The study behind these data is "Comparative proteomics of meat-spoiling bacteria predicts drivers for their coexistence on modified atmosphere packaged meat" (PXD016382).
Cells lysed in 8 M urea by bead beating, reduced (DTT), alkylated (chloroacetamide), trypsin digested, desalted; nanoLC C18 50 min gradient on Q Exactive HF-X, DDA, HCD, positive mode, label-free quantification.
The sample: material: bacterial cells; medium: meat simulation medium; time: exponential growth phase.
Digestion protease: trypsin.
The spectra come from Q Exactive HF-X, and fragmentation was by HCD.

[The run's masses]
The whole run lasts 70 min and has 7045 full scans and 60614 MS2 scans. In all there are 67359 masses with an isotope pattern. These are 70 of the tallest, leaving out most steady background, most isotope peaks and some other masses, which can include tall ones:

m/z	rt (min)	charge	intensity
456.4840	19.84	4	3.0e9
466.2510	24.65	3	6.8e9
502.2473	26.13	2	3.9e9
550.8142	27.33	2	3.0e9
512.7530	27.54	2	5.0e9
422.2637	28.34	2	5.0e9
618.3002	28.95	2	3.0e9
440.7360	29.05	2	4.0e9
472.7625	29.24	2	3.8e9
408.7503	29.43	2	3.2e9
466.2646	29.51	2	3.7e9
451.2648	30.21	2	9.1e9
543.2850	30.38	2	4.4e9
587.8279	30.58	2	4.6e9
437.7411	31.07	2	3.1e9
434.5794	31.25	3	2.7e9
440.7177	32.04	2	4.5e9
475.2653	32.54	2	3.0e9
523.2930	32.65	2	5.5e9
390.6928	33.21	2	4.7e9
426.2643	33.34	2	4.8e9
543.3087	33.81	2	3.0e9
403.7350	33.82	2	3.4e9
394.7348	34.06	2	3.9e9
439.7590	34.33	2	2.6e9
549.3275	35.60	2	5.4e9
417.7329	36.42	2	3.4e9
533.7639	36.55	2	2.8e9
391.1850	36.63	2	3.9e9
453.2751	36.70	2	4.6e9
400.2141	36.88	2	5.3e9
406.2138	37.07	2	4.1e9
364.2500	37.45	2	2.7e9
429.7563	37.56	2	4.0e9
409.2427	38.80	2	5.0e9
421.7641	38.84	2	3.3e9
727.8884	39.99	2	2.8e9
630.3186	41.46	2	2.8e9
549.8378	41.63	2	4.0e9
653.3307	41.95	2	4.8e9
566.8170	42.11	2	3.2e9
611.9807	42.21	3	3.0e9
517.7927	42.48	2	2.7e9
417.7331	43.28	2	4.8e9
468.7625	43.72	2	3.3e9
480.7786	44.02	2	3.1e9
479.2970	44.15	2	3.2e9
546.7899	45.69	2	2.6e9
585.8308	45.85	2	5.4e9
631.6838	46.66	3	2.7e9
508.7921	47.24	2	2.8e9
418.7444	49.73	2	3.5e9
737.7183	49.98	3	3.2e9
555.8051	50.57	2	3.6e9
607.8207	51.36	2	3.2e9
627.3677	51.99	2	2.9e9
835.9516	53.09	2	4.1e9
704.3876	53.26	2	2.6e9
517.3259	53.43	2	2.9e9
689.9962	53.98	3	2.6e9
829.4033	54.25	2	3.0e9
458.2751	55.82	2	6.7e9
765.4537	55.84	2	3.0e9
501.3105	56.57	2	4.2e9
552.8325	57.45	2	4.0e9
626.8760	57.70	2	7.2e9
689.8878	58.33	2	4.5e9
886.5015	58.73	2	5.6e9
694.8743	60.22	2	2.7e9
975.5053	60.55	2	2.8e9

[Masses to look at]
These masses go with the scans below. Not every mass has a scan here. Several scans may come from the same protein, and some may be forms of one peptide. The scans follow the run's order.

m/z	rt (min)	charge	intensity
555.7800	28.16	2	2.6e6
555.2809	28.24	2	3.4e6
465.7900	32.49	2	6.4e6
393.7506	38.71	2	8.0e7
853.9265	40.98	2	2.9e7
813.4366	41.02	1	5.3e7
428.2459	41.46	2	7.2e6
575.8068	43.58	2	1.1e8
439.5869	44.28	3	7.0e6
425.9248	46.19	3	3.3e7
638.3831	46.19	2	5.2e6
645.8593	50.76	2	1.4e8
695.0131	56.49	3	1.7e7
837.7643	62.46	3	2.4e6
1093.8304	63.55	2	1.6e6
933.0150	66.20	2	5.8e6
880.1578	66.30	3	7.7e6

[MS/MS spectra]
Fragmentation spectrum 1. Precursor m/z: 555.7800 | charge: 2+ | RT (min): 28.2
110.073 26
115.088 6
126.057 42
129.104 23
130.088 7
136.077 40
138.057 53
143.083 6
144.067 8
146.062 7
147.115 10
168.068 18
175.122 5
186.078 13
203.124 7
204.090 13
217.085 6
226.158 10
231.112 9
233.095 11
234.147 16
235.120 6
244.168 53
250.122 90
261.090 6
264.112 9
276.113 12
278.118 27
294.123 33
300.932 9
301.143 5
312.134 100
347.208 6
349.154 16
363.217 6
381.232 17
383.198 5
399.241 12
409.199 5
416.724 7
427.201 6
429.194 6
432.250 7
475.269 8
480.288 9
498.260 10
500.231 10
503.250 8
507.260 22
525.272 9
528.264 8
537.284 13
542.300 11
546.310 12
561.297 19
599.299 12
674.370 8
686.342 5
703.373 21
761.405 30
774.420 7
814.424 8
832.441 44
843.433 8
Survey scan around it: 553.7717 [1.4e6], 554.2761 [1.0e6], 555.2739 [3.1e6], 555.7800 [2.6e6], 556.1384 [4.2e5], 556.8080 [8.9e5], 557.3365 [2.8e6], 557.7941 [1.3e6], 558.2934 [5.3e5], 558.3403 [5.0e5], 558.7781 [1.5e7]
Fragment assignments: 147.12 [y1]; 234.15 [y2]; 480.29 [y4]; 674.37 [y6]; 761.41 [y7]; 832.44 [y8]; 416.72 [y8++]; 498.26 [y9++]; 278.12 [b2]; 349.15 [b3]; 129.10 [y1-H2O]; 130.09 [y1-NH3]; 814.42 [y8-H2O]; 261.09 [b2-NH3]; 250.12 [a2]; 429.19 [int SGHF]; 110.07 [H immonium]; 136.08 [Y immonium]
Likeliest peptide: NYASGHFVSK at M+1 - 0.99
Source protein: Phosphoribosylaminoimidazole-succinocarboxamide synthase (purC, A0ABP2B1K0)

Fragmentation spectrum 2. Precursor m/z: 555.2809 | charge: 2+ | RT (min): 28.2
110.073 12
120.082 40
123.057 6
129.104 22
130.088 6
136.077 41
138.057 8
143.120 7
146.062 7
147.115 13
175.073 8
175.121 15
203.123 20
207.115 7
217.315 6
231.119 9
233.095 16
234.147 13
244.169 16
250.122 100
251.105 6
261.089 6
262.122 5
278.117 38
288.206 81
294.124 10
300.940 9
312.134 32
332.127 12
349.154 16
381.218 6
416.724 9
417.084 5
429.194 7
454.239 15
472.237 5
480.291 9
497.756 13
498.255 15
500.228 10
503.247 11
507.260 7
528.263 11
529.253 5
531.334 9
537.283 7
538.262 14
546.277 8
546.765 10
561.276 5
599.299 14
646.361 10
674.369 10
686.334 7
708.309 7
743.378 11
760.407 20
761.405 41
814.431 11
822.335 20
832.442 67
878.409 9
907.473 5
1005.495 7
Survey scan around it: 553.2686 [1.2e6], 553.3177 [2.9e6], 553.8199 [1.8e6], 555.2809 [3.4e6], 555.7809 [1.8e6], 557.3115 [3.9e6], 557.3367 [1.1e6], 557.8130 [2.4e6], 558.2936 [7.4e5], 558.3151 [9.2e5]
Fragment assignments: 147.12 [y1]; 234.15 [y2]; 480.29 [y4]; 674.37 [y6]; 761.41 [y7]; 832.44 [y8]; 416.72 [y8++]; 498.26 [y9++]; 278.12 [b2]; 349.15 [b3]; 129.10 [y1-H2O]; 130.09 [y1-NH3]; 814.43 [y8-H2O]; 261.09 [b2-NH3]; 332.13 [b3-NH3]; 250.12 [a2]; 546.28 [precursor-H2O++]; 546.77 [precursor-NH3++]; 429.19 [int SGHF]; 110.07 [H immonium]; 120.08 [F immonium]; 136.08 [Y immonium]
Likeliest peptide: NYASGHFVSK - 0.99
Source protein: Phosphoribosylaminoimidazole-succinocarboxamide synthase (purC, A0ABP2B1K0)

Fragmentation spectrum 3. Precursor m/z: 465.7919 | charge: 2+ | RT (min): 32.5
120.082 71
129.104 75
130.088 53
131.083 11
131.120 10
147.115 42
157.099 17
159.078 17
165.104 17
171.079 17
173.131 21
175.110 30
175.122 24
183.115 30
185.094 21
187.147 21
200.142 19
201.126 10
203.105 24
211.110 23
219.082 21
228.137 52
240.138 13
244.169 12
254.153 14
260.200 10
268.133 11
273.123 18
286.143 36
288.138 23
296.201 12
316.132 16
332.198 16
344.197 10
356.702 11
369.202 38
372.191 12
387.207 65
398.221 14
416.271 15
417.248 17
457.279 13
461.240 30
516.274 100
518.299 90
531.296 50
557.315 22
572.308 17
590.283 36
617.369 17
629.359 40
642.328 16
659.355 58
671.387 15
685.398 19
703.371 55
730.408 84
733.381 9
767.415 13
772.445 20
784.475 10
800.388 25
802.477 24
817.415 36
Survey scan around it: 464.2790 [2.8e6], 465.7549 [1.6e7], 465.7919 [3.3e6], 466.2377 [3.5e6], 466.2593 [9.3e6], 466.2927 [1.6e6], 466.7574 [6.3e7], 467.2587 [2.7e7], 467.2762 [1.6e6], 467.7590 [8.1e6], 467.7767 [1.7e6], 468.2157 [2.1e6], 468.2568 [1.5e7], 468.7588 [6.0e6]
Fragment assignments: 147.12 [y1]; 260.20 [y2]; 802.48 [y8]; 572.31 [b6]; 129.10 [y1-H2O]; 130.09 [y1-NH3]; 767.42 [b8-NH3]; 457.28 [precursor-NH3++]
Likeliest peptide: KGLTN(+0.98)GVIK - 0.30; alternatively QSKIDVLK - 0.10
The evidence is split between these peptides.
Source protein: Carbohydrate ABC transporter permease (C122C_0021, A0A9Q3SYW1), if the peptide is right

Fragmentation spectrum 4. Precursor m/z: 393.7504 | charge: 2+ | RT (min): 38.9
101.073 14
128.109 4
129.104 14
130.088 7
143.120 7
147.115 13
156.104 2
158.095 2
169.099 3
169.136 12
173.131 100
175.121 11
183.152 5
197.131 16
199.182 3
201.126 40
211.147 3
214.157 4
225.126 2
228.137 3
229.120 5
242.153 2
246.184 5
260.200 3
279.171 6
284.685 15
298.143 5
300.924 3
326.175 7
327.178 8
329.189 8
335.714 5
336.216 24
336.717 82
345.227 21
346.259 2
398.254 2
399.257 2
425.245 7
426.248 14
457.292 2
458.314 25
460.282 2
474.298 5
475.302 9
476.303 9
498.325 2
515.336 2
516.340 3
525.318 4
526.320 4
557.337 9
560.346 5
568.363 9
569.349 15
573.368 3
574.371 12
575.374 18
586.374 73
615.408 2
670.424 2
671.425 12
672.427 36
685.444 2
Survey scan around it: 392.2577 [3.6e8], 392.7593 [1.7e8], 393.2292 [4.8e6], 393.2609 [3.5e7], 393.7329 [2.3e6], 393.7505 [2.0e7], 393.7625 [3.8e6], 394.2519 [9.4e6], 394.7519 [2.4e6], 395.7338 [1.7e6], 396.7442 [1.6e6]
Fragment assignments: 175.12 [y1]; 345.23 [y3]; 458.31 [y4]; 586.37 [y5]; 685.44 [y6]; 201.13 [b2]; 329.19 [b3]; 158.10 [y1-NH3]; 569.35 [y5-NH3]; 425.25 [b4-NH3]; 173.13 [a2]; 101.07 [Q immonium]
Likeliest peptide: TVQIGLR - 0.90
Source protein: Carbohydrate ABC transporter permease (C122C_0021, A0A9Q3SYW1)

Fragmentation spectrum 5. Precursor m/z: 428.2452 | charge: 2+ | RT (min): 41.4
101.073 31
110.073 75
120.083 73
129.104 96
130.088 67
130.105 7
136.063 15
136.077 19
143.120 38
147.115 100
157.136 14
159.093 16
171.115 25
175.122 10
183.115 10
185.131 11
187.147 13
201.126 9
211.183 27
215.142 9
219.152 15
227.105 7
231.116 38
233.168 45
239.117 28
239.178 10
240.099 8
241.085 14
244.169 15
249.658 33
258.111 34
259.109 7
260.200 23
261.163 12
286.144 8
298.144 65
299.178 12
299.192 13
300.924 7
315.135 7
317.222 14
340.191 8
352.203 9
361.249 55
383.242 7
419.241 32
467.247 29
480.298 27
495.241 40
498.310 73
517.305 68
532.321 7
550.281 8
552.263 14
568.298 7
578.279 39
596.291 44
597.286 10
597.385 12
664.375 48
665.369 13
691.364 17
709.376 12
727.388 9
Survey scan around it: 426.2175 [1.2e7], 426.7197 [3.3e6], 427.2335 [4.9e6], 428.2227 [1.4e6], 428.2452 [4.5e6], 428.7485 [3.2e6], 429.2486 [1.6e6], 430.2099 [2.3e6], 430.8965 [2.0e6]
Fragment assignments: 147.12 [y1]; 260.20 [y2]; 361.25 [y3]; 498.31 [y4]; 249.66 [y4++]; 597.39 [y5]; 299.19 [y5++]; 259.11 [b2]; 495.24 [b4]; 596.29 [b5]; 709.38 [b6]; 129.10 [y1-H2O]; 130.09 [y1-NH3]; 480.30 [y4-H2O]; 239.12 [b4-H2O++]; 578.28 [b5-H2O]; 691.36 [b6-H2O]; 231.12 [a2]; 467.25 [a4]; 568.30 [a5]; 419.24 [precursor-H2O++]; 187.15 [int TL-CO]; 215.14 [int TL]; 352.20 [int HTL]; 101.07 [Q immonium]; 110.07 [H immonium]; 120.08 [F immonium]
Likeliest peptide: (-17.03)-QFVHTLK - 0.99
Source protein: Glycosyltransferase (C122C_0939, A0A9Q3SXF6)

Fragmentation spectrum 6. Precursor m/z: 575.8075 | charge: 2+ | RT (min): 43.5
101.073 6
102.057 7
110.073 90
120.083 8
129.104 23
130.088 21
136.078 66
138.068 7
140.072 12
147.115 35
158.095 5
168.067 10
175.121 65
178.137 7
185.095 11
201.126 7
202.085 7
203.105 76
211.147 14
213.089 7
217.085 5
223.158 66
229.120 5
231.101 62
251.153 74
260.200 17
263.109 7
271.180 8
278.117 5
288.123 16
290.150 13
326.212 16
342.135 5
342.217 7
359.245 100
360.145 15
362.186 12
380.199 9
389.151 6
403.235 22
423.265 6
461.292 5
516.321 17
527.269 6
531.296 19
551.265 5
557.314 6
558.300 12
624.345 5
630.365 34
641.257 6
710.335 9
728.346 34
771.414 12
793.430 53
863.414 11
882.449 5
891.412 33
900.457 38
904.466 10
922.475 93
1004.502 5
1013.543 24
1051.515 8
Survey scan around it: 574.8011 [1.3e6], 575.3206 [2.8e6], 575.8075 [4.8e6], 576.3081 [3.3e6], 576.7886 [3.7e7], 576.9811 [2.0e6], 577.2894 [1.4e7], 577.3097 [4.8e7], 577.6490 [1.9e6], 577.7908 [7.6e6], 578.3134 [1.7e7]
Fragment assignments: 147.12 [y1]; 260.20 [y2]; 423.27 [y3]; 624.35 [y5]; 771.41 [y6]; 900.46 [y7]; 1013.54 [y8]; 251.15 [b2]; 380.20 [b3]; 527.27 [b4]; 728.35 [b6]; 891.41 [b7]; 1004.50 [b8]; 129.10 [y1-H2O]; 130.09 [y1-NH3]; 882.45 [y7-H2O]; 362.19 [b3-H2O]; 710.34 [b6-H2O]; 223.16 [a2]; 863.41 [a7]; 202.09 [int SN]; 278.12 [int NY]; 102.06 [E immonium]; 110.07 [H immonium]; 120.08 [F immonium]; 136.08 [Y immonium]
Likeliest peptide: HLEFSNYIK - 0.99
Source protein: Carbohydrate ABC transporter permease (C122C_0021, A0A9Q3SYW1)

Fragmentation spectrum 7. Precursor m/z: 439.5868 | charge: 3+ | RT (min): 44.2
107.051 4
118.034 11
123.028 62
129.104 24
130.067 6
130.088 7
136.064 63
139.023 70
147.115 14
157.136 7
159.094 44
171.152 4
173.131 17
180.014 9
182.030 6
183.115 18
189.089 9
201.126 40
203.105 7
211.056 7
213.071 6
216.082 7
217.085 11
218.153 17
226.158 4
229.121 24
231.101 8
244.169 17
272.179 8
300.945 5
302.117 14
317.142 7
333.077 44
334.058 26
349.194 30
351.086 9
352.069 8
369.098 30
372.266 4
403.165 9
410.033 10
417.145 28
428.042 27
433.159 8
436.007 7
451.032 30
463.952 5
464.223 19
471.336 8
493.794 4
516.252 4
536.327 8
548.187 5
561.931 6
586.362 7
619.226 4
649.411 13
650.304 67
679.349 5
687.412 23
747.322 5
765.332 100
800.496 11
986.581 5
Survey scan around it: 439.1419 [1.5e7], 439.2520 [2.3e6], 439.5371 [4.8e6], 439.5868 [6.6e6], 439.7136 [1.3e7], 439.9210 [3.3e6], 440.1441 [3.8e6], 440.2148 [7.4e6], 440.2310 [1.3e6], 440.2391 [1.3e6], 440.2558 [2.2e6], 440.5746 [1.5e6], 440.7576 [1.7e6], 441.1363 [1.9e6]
Fragment assignments: 147.12 [y1]; 244.17 [y2]; 372.27 [y3]; 471.34 [y4]; 586.36 [y5]; 687.41 [y6]; 800.50 [y7]; 986.58 [y8]; 493.79 [y8++]; 201.13 [b2]; 516.25 [b4]; 129.10 [y1-H2O]; 130.09 [y1-NH3]; 226.16 [y2-H2O]; 183.12 [b2-H2O]; 173.13 [a2]; 159.09 [W immonium]
Likeliest peptide: ISEWLTDVKPK at M+1 - 0.99
Source protein: Glycosyltransferase (C122C_0939, A0A9Q3SXF6)

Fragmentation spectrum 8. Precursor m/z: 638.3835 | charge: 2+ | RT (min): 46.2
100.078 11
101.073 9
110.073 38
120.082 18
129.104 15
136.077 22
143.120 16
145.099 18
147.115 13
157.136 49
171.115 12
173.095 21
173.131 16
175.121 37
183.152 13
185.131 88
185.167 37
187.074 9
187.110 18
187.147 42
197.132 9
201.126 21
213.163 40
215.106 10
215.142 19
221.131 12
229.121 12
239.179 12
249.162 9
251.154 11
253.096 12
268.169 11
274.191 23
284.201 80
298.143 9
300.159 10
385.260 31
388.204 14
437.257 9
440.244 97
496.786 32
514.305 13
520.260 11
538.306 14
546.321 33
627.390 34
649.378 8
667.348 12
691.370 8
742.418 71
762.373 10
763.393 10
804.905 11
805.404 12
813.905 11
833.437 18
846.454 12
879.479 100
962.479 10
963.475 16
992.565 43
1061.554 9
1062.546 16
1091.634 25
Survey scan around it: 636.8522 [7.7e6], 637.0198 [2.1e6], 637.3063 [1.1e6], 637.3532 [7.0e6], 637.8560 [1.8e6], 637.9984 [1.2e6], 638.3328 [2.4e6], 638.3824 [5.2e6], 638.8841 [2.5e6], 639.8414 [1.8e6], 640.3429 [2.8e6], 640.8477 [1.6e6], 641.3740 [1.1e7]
Fragment assignments: 175.12 [y1]; 385.26 [y3]; 514.31 [y4]; 627.39 [y5]; 742.42 [y6]; 879.48 [y7]; 440.24 [y7++]; 992.57 [y8]; 496.79 [y8++]; 1091.63 [y9]; 546.32 [y9++]; 185.13 [b2]; 284.20 [b3]; 649.38 [b6]; 157.14 [a2]; 185.17 [int IV-CO]; 201.13 [int DI-CO]; 213.16 [int IV]; 229.12 [int DI]; 251.15 [int IH]; 253.10 [int HD]; 110.07 [H immonium]
Likeliest peptide: AIVIHDIEPLR - 0.99
Source protein: Glycosyltransferase (C122C_0939, A0A9Q3SXF6)

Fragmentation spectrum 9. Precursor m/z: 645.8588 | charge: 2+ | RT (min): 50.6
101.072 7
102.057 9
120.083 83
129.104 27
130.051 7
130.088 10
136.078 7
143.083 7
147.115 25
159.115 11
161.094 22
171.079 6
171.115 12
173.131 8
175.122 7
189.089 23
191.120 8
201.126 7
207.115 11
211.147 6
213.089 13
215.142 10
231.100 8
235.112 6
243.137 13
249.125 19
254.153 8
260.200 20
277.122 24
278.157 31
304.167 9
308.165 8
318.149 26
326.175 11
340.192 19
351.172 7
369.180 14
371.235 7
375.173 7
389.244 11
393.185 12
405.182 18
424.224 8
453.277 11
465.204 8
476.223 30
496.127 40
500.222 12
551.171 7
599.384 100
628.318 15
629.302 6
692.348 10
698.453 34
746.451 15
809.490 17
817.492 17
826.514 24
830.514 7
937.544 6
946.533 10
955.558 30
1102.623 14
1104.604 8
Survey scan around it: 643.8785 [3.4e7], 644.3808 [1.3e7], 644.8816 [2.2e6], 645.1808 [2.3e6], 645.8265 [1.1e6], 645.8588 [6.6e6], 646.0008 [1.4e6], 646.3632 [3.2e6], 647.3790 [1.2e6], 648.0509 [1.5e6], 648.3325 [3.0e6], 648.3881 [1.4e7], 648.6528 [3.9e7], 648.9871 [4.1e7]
Fragment assignments: 147.12 [y1]; 260.20 [y2]; 389.24 [y3]; 599.38 [y5]; 698.45 [y6]; 826.51 [y7]; 955.56 [y8]; 1102.62 [y9]; 189.09 [b2]; 465.20 [b4]; 129.10 [y1-H2O]; 130.09 [y1-NH3]; 371.24 [y3-H2O]; 809.49 [y7-NH3]; 937.54 [y8-H2O]; 171.08 [b2-H2O]; 318.15 [b3-H2O]; 161.09 [a2]; 308.17 [a3]; 207.12 [int SF-CO]; 211.15 [int PI]; 215.14 [int IE-CO]; 235.11 [int SF]; 243.14 [int IE]; 249.13 [int FE-CO]; 277.12 [int FE]; 340.19 [int PIE]; 405.18 [int FEQ]; 453.28 [int PIEL]; 101.07 [Q immonium]; 102.06 [E immonium]; 120.08 [F immonium]
Likeliest peptide: TSFEQVPIELK - 0.99
Source protein: Carbohydrate ABC transporter permease (C122C_0021, A0A9Q3SYW1)

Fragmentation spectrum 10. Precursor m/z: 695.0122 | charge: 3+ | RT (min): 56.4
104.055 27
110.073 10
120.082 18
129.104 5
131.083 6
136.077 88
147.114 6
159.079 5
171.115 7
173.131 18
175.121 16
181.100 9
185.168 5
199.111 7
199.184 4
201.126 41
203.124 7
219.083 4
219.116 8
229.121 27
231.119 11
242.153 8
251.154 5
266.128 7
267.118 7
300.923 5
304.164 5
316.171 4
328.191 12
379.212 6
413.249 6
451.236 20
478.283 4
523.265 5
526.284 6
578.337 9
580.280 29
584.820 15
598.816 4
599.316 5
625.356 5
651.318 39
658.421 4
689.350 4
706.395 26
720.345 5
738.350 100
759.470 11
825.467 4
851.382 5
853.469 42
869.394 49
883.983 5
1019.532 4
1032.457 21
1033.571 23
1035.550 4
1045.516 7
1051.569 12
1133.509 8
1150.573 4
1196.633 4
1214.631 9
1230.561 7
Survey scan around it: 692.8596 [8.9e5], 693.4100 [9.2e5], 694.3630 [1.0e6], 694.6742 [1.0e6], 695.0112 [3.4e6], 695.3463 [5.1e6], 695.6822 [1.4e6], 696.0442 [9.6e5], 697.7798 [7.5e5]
Fragment assignments: 175.12 [y1]; 304.16 [y2]; 451.24 [y3]; 580.28 [y4]; 651.32 [y5]; 738.35 [y6]; 869.39 [y7]; 1032.46 [y8]; 1133.51 [y9]; 1230.56 [y10]; 229.12 [b2]; 328.19 [b3]; 578.34 [b5]; 706.40 [b6]; 853.47 [b7]; 1051.57 [b9]; 526.28 [b9++]; 1214.63 [b10]; 720.35 [y6-H2O]; 851.38 [y7-H2O]; 1196.63 [b10-H2O]; 598.82 [b10-H2O++]; 201.13 [a2]; 825.47 [a7]; 131.08 [int SA-CO]; 159.08 [int SA]; 171.12 [int PT-CO]; 181.10 [int PT-H2O]; 199.11 [int PT]; 219.08 [int MS]; 251.15 [int LH]; 266.13 [int HQ]; 379.21 [int LHQ]; 478.28 [int VLHQ]; 104.06 [M immonium]; 110.07 [H immonium]; 120.08 [F immonium]; 136.08 [Y immonium]; 599.32 [b10-H2O++ M+1]
Likeliest peptide: DLVLHQFPTYMSAEFER - 0.99
Source protein: Glycosyltransferase (C122C_0939, A0A9Q3SXF6)

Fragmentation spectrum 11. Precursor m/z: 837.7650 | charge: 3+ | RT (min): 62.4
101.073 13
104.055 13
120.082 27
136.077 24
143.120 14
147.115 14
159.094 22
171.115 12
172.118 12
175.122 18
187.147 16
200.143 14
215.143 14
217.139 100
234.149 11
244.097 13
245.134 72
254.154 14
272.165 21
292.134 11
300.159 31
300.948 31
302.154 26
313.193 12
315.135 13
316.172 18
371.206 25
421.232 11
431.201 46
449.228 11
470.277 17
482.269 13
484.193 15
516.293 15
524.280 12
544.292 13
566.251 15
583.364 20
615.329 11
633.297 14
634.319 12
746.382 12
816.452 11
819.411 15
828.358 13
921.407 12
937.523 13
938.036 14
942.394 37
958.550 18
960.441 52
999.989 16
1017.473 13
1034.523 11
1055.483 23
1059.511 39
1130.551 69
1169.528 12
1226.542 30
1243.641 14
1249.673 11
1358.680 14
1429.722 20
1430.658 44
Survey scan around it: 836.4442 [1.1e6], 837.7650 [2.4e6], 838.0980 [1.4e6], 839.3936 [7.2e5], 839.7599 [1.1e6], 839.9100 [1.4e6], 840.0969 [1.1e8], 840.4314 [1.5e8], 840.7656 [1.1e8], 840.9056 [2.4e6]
Fragment assignments: 147.12 [y1]; 234.15 [y2]; 371.21 [y3]; 470.28 [y4]; 583.36 [y5]; 958.55 [y8]; 1249.67 [y10]; 244.10 [b2]; 315.14 [b3]; 484.19 [b4-NH3]; 1130.55 [b18-NH3++]; 101.07 [a1]; 120.08 [F immonium]; 136.08 [Y immonium]; 159.09 [W immonium]
Likeliest peptide: QDAWEYQILNQYDFIIVHSK at M+1 - 0.85
Source protein: Glycosyltransferase (C122C_0939, A0A9Q3SXF6)

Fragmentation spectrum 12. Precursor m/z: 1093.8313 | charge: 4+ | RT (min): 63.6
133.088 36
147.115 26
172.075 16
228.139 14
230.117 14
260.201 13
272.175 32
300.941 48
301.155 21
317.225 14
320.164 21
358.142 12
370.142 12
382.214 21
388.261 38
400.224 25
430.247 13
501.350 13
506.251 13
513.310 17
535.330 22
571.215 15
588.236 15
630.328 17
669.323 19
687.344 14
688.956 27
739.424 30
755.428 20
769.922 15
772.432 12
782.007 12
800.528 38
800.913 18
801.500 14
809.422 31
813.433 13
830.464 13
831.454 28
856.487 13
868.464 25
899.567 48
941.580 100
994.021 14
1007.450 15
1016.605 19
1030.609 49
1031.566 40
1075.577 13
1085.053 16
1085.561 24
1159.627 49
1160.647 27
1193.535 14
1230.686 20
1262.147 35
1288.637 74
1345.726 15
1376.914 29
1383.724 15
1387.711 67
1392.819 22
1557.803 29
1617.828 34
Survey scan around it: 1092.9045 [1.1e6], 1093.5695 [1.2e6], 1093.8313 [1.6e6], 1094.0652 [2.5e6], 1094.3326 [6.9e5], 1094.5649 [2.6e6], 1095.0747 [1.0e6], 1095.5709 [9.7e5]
Fragment assignments: none
Likeliest peptide: no reliable match

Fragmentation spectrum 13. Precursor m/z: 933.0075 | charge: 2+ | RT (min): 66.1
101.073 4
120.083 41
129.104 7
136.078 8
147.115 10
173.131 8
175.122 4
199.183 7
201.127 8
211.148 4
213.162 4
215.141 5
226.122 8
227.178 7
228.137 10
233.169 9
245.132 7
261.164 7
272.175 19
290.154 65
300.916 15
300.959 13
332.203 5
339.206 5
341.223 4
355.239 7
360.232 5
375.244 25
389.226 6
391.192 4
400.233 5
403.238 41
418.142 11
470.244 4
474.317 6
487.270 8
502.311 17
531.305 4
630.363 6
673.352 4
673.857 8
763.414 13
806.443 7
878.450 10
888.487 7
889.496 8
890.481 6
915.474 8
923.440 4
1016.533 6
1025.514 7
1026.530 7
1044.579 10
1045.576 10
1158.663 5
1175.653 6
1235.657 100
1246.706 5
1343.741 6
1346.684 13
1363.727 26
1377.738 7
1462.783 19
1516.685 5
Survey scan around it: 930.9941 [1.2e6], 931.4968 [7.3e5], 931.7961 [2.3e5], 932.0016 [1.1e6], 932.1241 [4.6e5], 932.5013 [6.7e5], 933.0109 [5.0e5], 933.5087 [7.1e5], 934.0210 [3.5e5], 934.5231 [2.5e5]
Fragment assignments: 175.12 [y1]; 272.18 [y2]; 400.23 [y3]; 487.27 [y4]; 763.41 [y6]; 878.45 [y7]; 1025.51 [y8]; 1235.66 [y10]; 1363.73 [y11]; 1462.78 [y12]; 290.15 [b3]; 403.24 [b4]; 502.31 [b5]; 630.36 [b6]; 470.24 [y4-NH3]; 1346.68 [y11-NH3]; 673.35 [y11-H2O++]; 673.86 [y11-NH3++]; 888.49 [y15-H2O++]; 375.24 [a4]; 474.32 [a5]; 173.13 [int LS-CO]; 201.13 [int LS]; 211.15 [int PL]; 213.16 [int IV]; 226.12 [int QP]; 228.14 [int VQ]; 233.17 [int FI-CO]; 261.16 [int FI]; 332.20 [int AFI]; 339.21 [int QPL]; 341.22 [int IVQ]; 360.23 [int FIV]; 101.07 [Q immonium]; 120.08 [F immonium]; 136.08 [Y immonium]
Likeliest peptide: AAFIVQPLFDYLSQPR - 0.99
Source protein: Glycosyltransferase (C122C_0939, A0A9Q3SXF6)

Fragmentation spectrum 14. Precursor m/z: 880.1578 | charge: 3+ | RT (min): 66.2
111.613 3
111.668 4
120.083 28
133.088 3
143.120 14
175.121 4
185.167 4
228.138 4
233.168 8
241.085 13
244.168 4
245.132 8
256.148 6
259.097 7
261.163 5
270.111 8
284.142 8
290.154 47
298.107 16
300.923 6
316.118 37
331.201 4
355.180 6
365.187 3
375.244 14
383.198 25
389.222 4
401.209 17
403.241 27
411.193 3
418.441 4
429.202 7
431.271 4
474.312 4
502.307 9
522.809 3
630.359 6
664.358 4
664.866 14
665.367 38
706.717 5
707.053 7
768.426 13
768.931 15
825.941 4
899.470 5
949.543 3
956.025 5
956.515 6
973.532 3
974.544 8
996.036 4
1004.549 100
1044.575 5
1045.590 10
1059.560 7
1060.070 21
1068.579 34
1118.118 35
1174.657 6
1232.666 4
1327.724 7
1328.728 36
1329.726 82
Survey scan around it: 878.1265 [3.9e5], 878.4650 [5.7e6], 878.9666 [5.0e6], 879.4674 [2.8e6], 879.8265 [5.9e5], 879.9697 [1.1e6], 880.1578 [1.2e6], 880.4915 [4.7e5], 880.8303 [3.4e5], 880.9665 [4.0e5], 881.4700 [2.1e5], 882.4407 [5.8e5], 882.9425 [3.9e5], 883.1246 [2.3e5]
Fragment assignments: 175.12 [y1]; 522.81 [y9++]; 768.43 [y13++]; 825.94 [y14++]; 899.47 [y15++]; 956.03 [y16++]; 1004.55 [y17++]; 1068.58 [y18++]; 1118.12 [y19++]; 1174.66 [y20++]; 290.15 [b3]; 403.24 [b4]; 502.31 [b5]; 630.36 [b6]; 245.13 [y2-NH3]; 996.04 [y17-NH3++]; 1059.56 [y18-H2O++]; 1060.07 [y18-NH3++]; 375.24 [a4]; 474.31 [a5]; 228.14 [int VQ]; 233.17 [int FI-CO]; 261.16 [int FI]; 431.27 [int AFIV]; 120.08 [F immonium]; 768.93 [y13++ M+1]
Likeliest peptide: AAFIVQPLFDYLSQPRPTALFSR at M+1 - 0.90
Source protein: Glycosyltransferase (C122C_0939, A0A9Q3SXF6)

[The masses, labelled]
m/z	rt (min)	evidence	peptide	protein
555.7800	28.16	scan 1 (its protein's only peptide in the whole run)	NYASGHFVSK at M+1	purC (rests on one peptide)
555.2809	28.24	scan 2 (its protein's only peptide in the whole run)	NYASGHFVSK	purC (rests on one peptide)
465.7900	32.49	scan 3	KGLTN(+0.98)GVIK (only a guess)	Carbohydrate ABC transporter permease (A0A9Q3SYW1), if the peptide is right
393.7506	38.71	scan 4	TVQIGLR	Carbohydrate ABC transporter permease (A0A9Q3SYW1)
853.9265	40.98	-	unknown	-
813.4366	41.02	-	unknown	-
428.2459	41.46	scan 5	(-17.03)-QFVHTLK	Glycosyltransferase (A0A9Q3SXF6)
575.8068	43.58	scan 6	HLEFSNYIK	Carbohydrate ABC transporter permease (A0A9Q3SYW1)
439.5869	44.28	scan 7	ISEWLTDVKPK at M+1	Glycosyltransferase (A0A9Q3SXF6)
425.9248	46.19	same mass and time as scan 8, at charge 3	AIVIHDIEPLR	Glycosyltransferase (A0A9Q3SXF6)
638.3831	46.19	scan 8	AIVIHDIEPLR	Glycosyltransferase (A0A9Q3SXF6)
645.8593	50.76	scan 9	TSFEQVPIELK	Carbohydrate ABC transporter permease (A0A9Q3SYW1)
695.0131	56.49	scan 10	DLVLHQFPTYMSAEFER	Glycosyltransferase (A0A9Q3SXF6)
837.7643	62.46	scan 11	QDAWEYQILNQYDFIIVHSK at M+1	Glycosyltransferase (A0A9Q3SXF6)
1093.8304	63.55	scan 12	unknown	-
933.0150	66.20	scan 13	AAFIVQPLFDYLSQPR	Glycosyltransferase (A0A9Q3SXF6)
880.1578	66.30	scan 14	AAFIVQPLFDYLSQPRPTALFSR at M+1	Glycosyltransferase (A0A9Q3SXF6)

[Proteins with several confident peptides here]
- Scans 4, 6 and 9: 3 peptides of Carbohydrate ABC transporter permease (C122C_0021, A0A9Q3SYW1). These scans cover residues 49-57, 155-165 and 220-226 of its 272 residues. Scan 3 may belong here too.
- Scans 5, 7, 8, 10, 11, 13 and 14: 7 peptides of Glycosyltransferase (C122C_0939, A0A9Q3SXF6). These scans cover residues 55-89, 96-106, 110-129 and 142-164 of its 336 residues.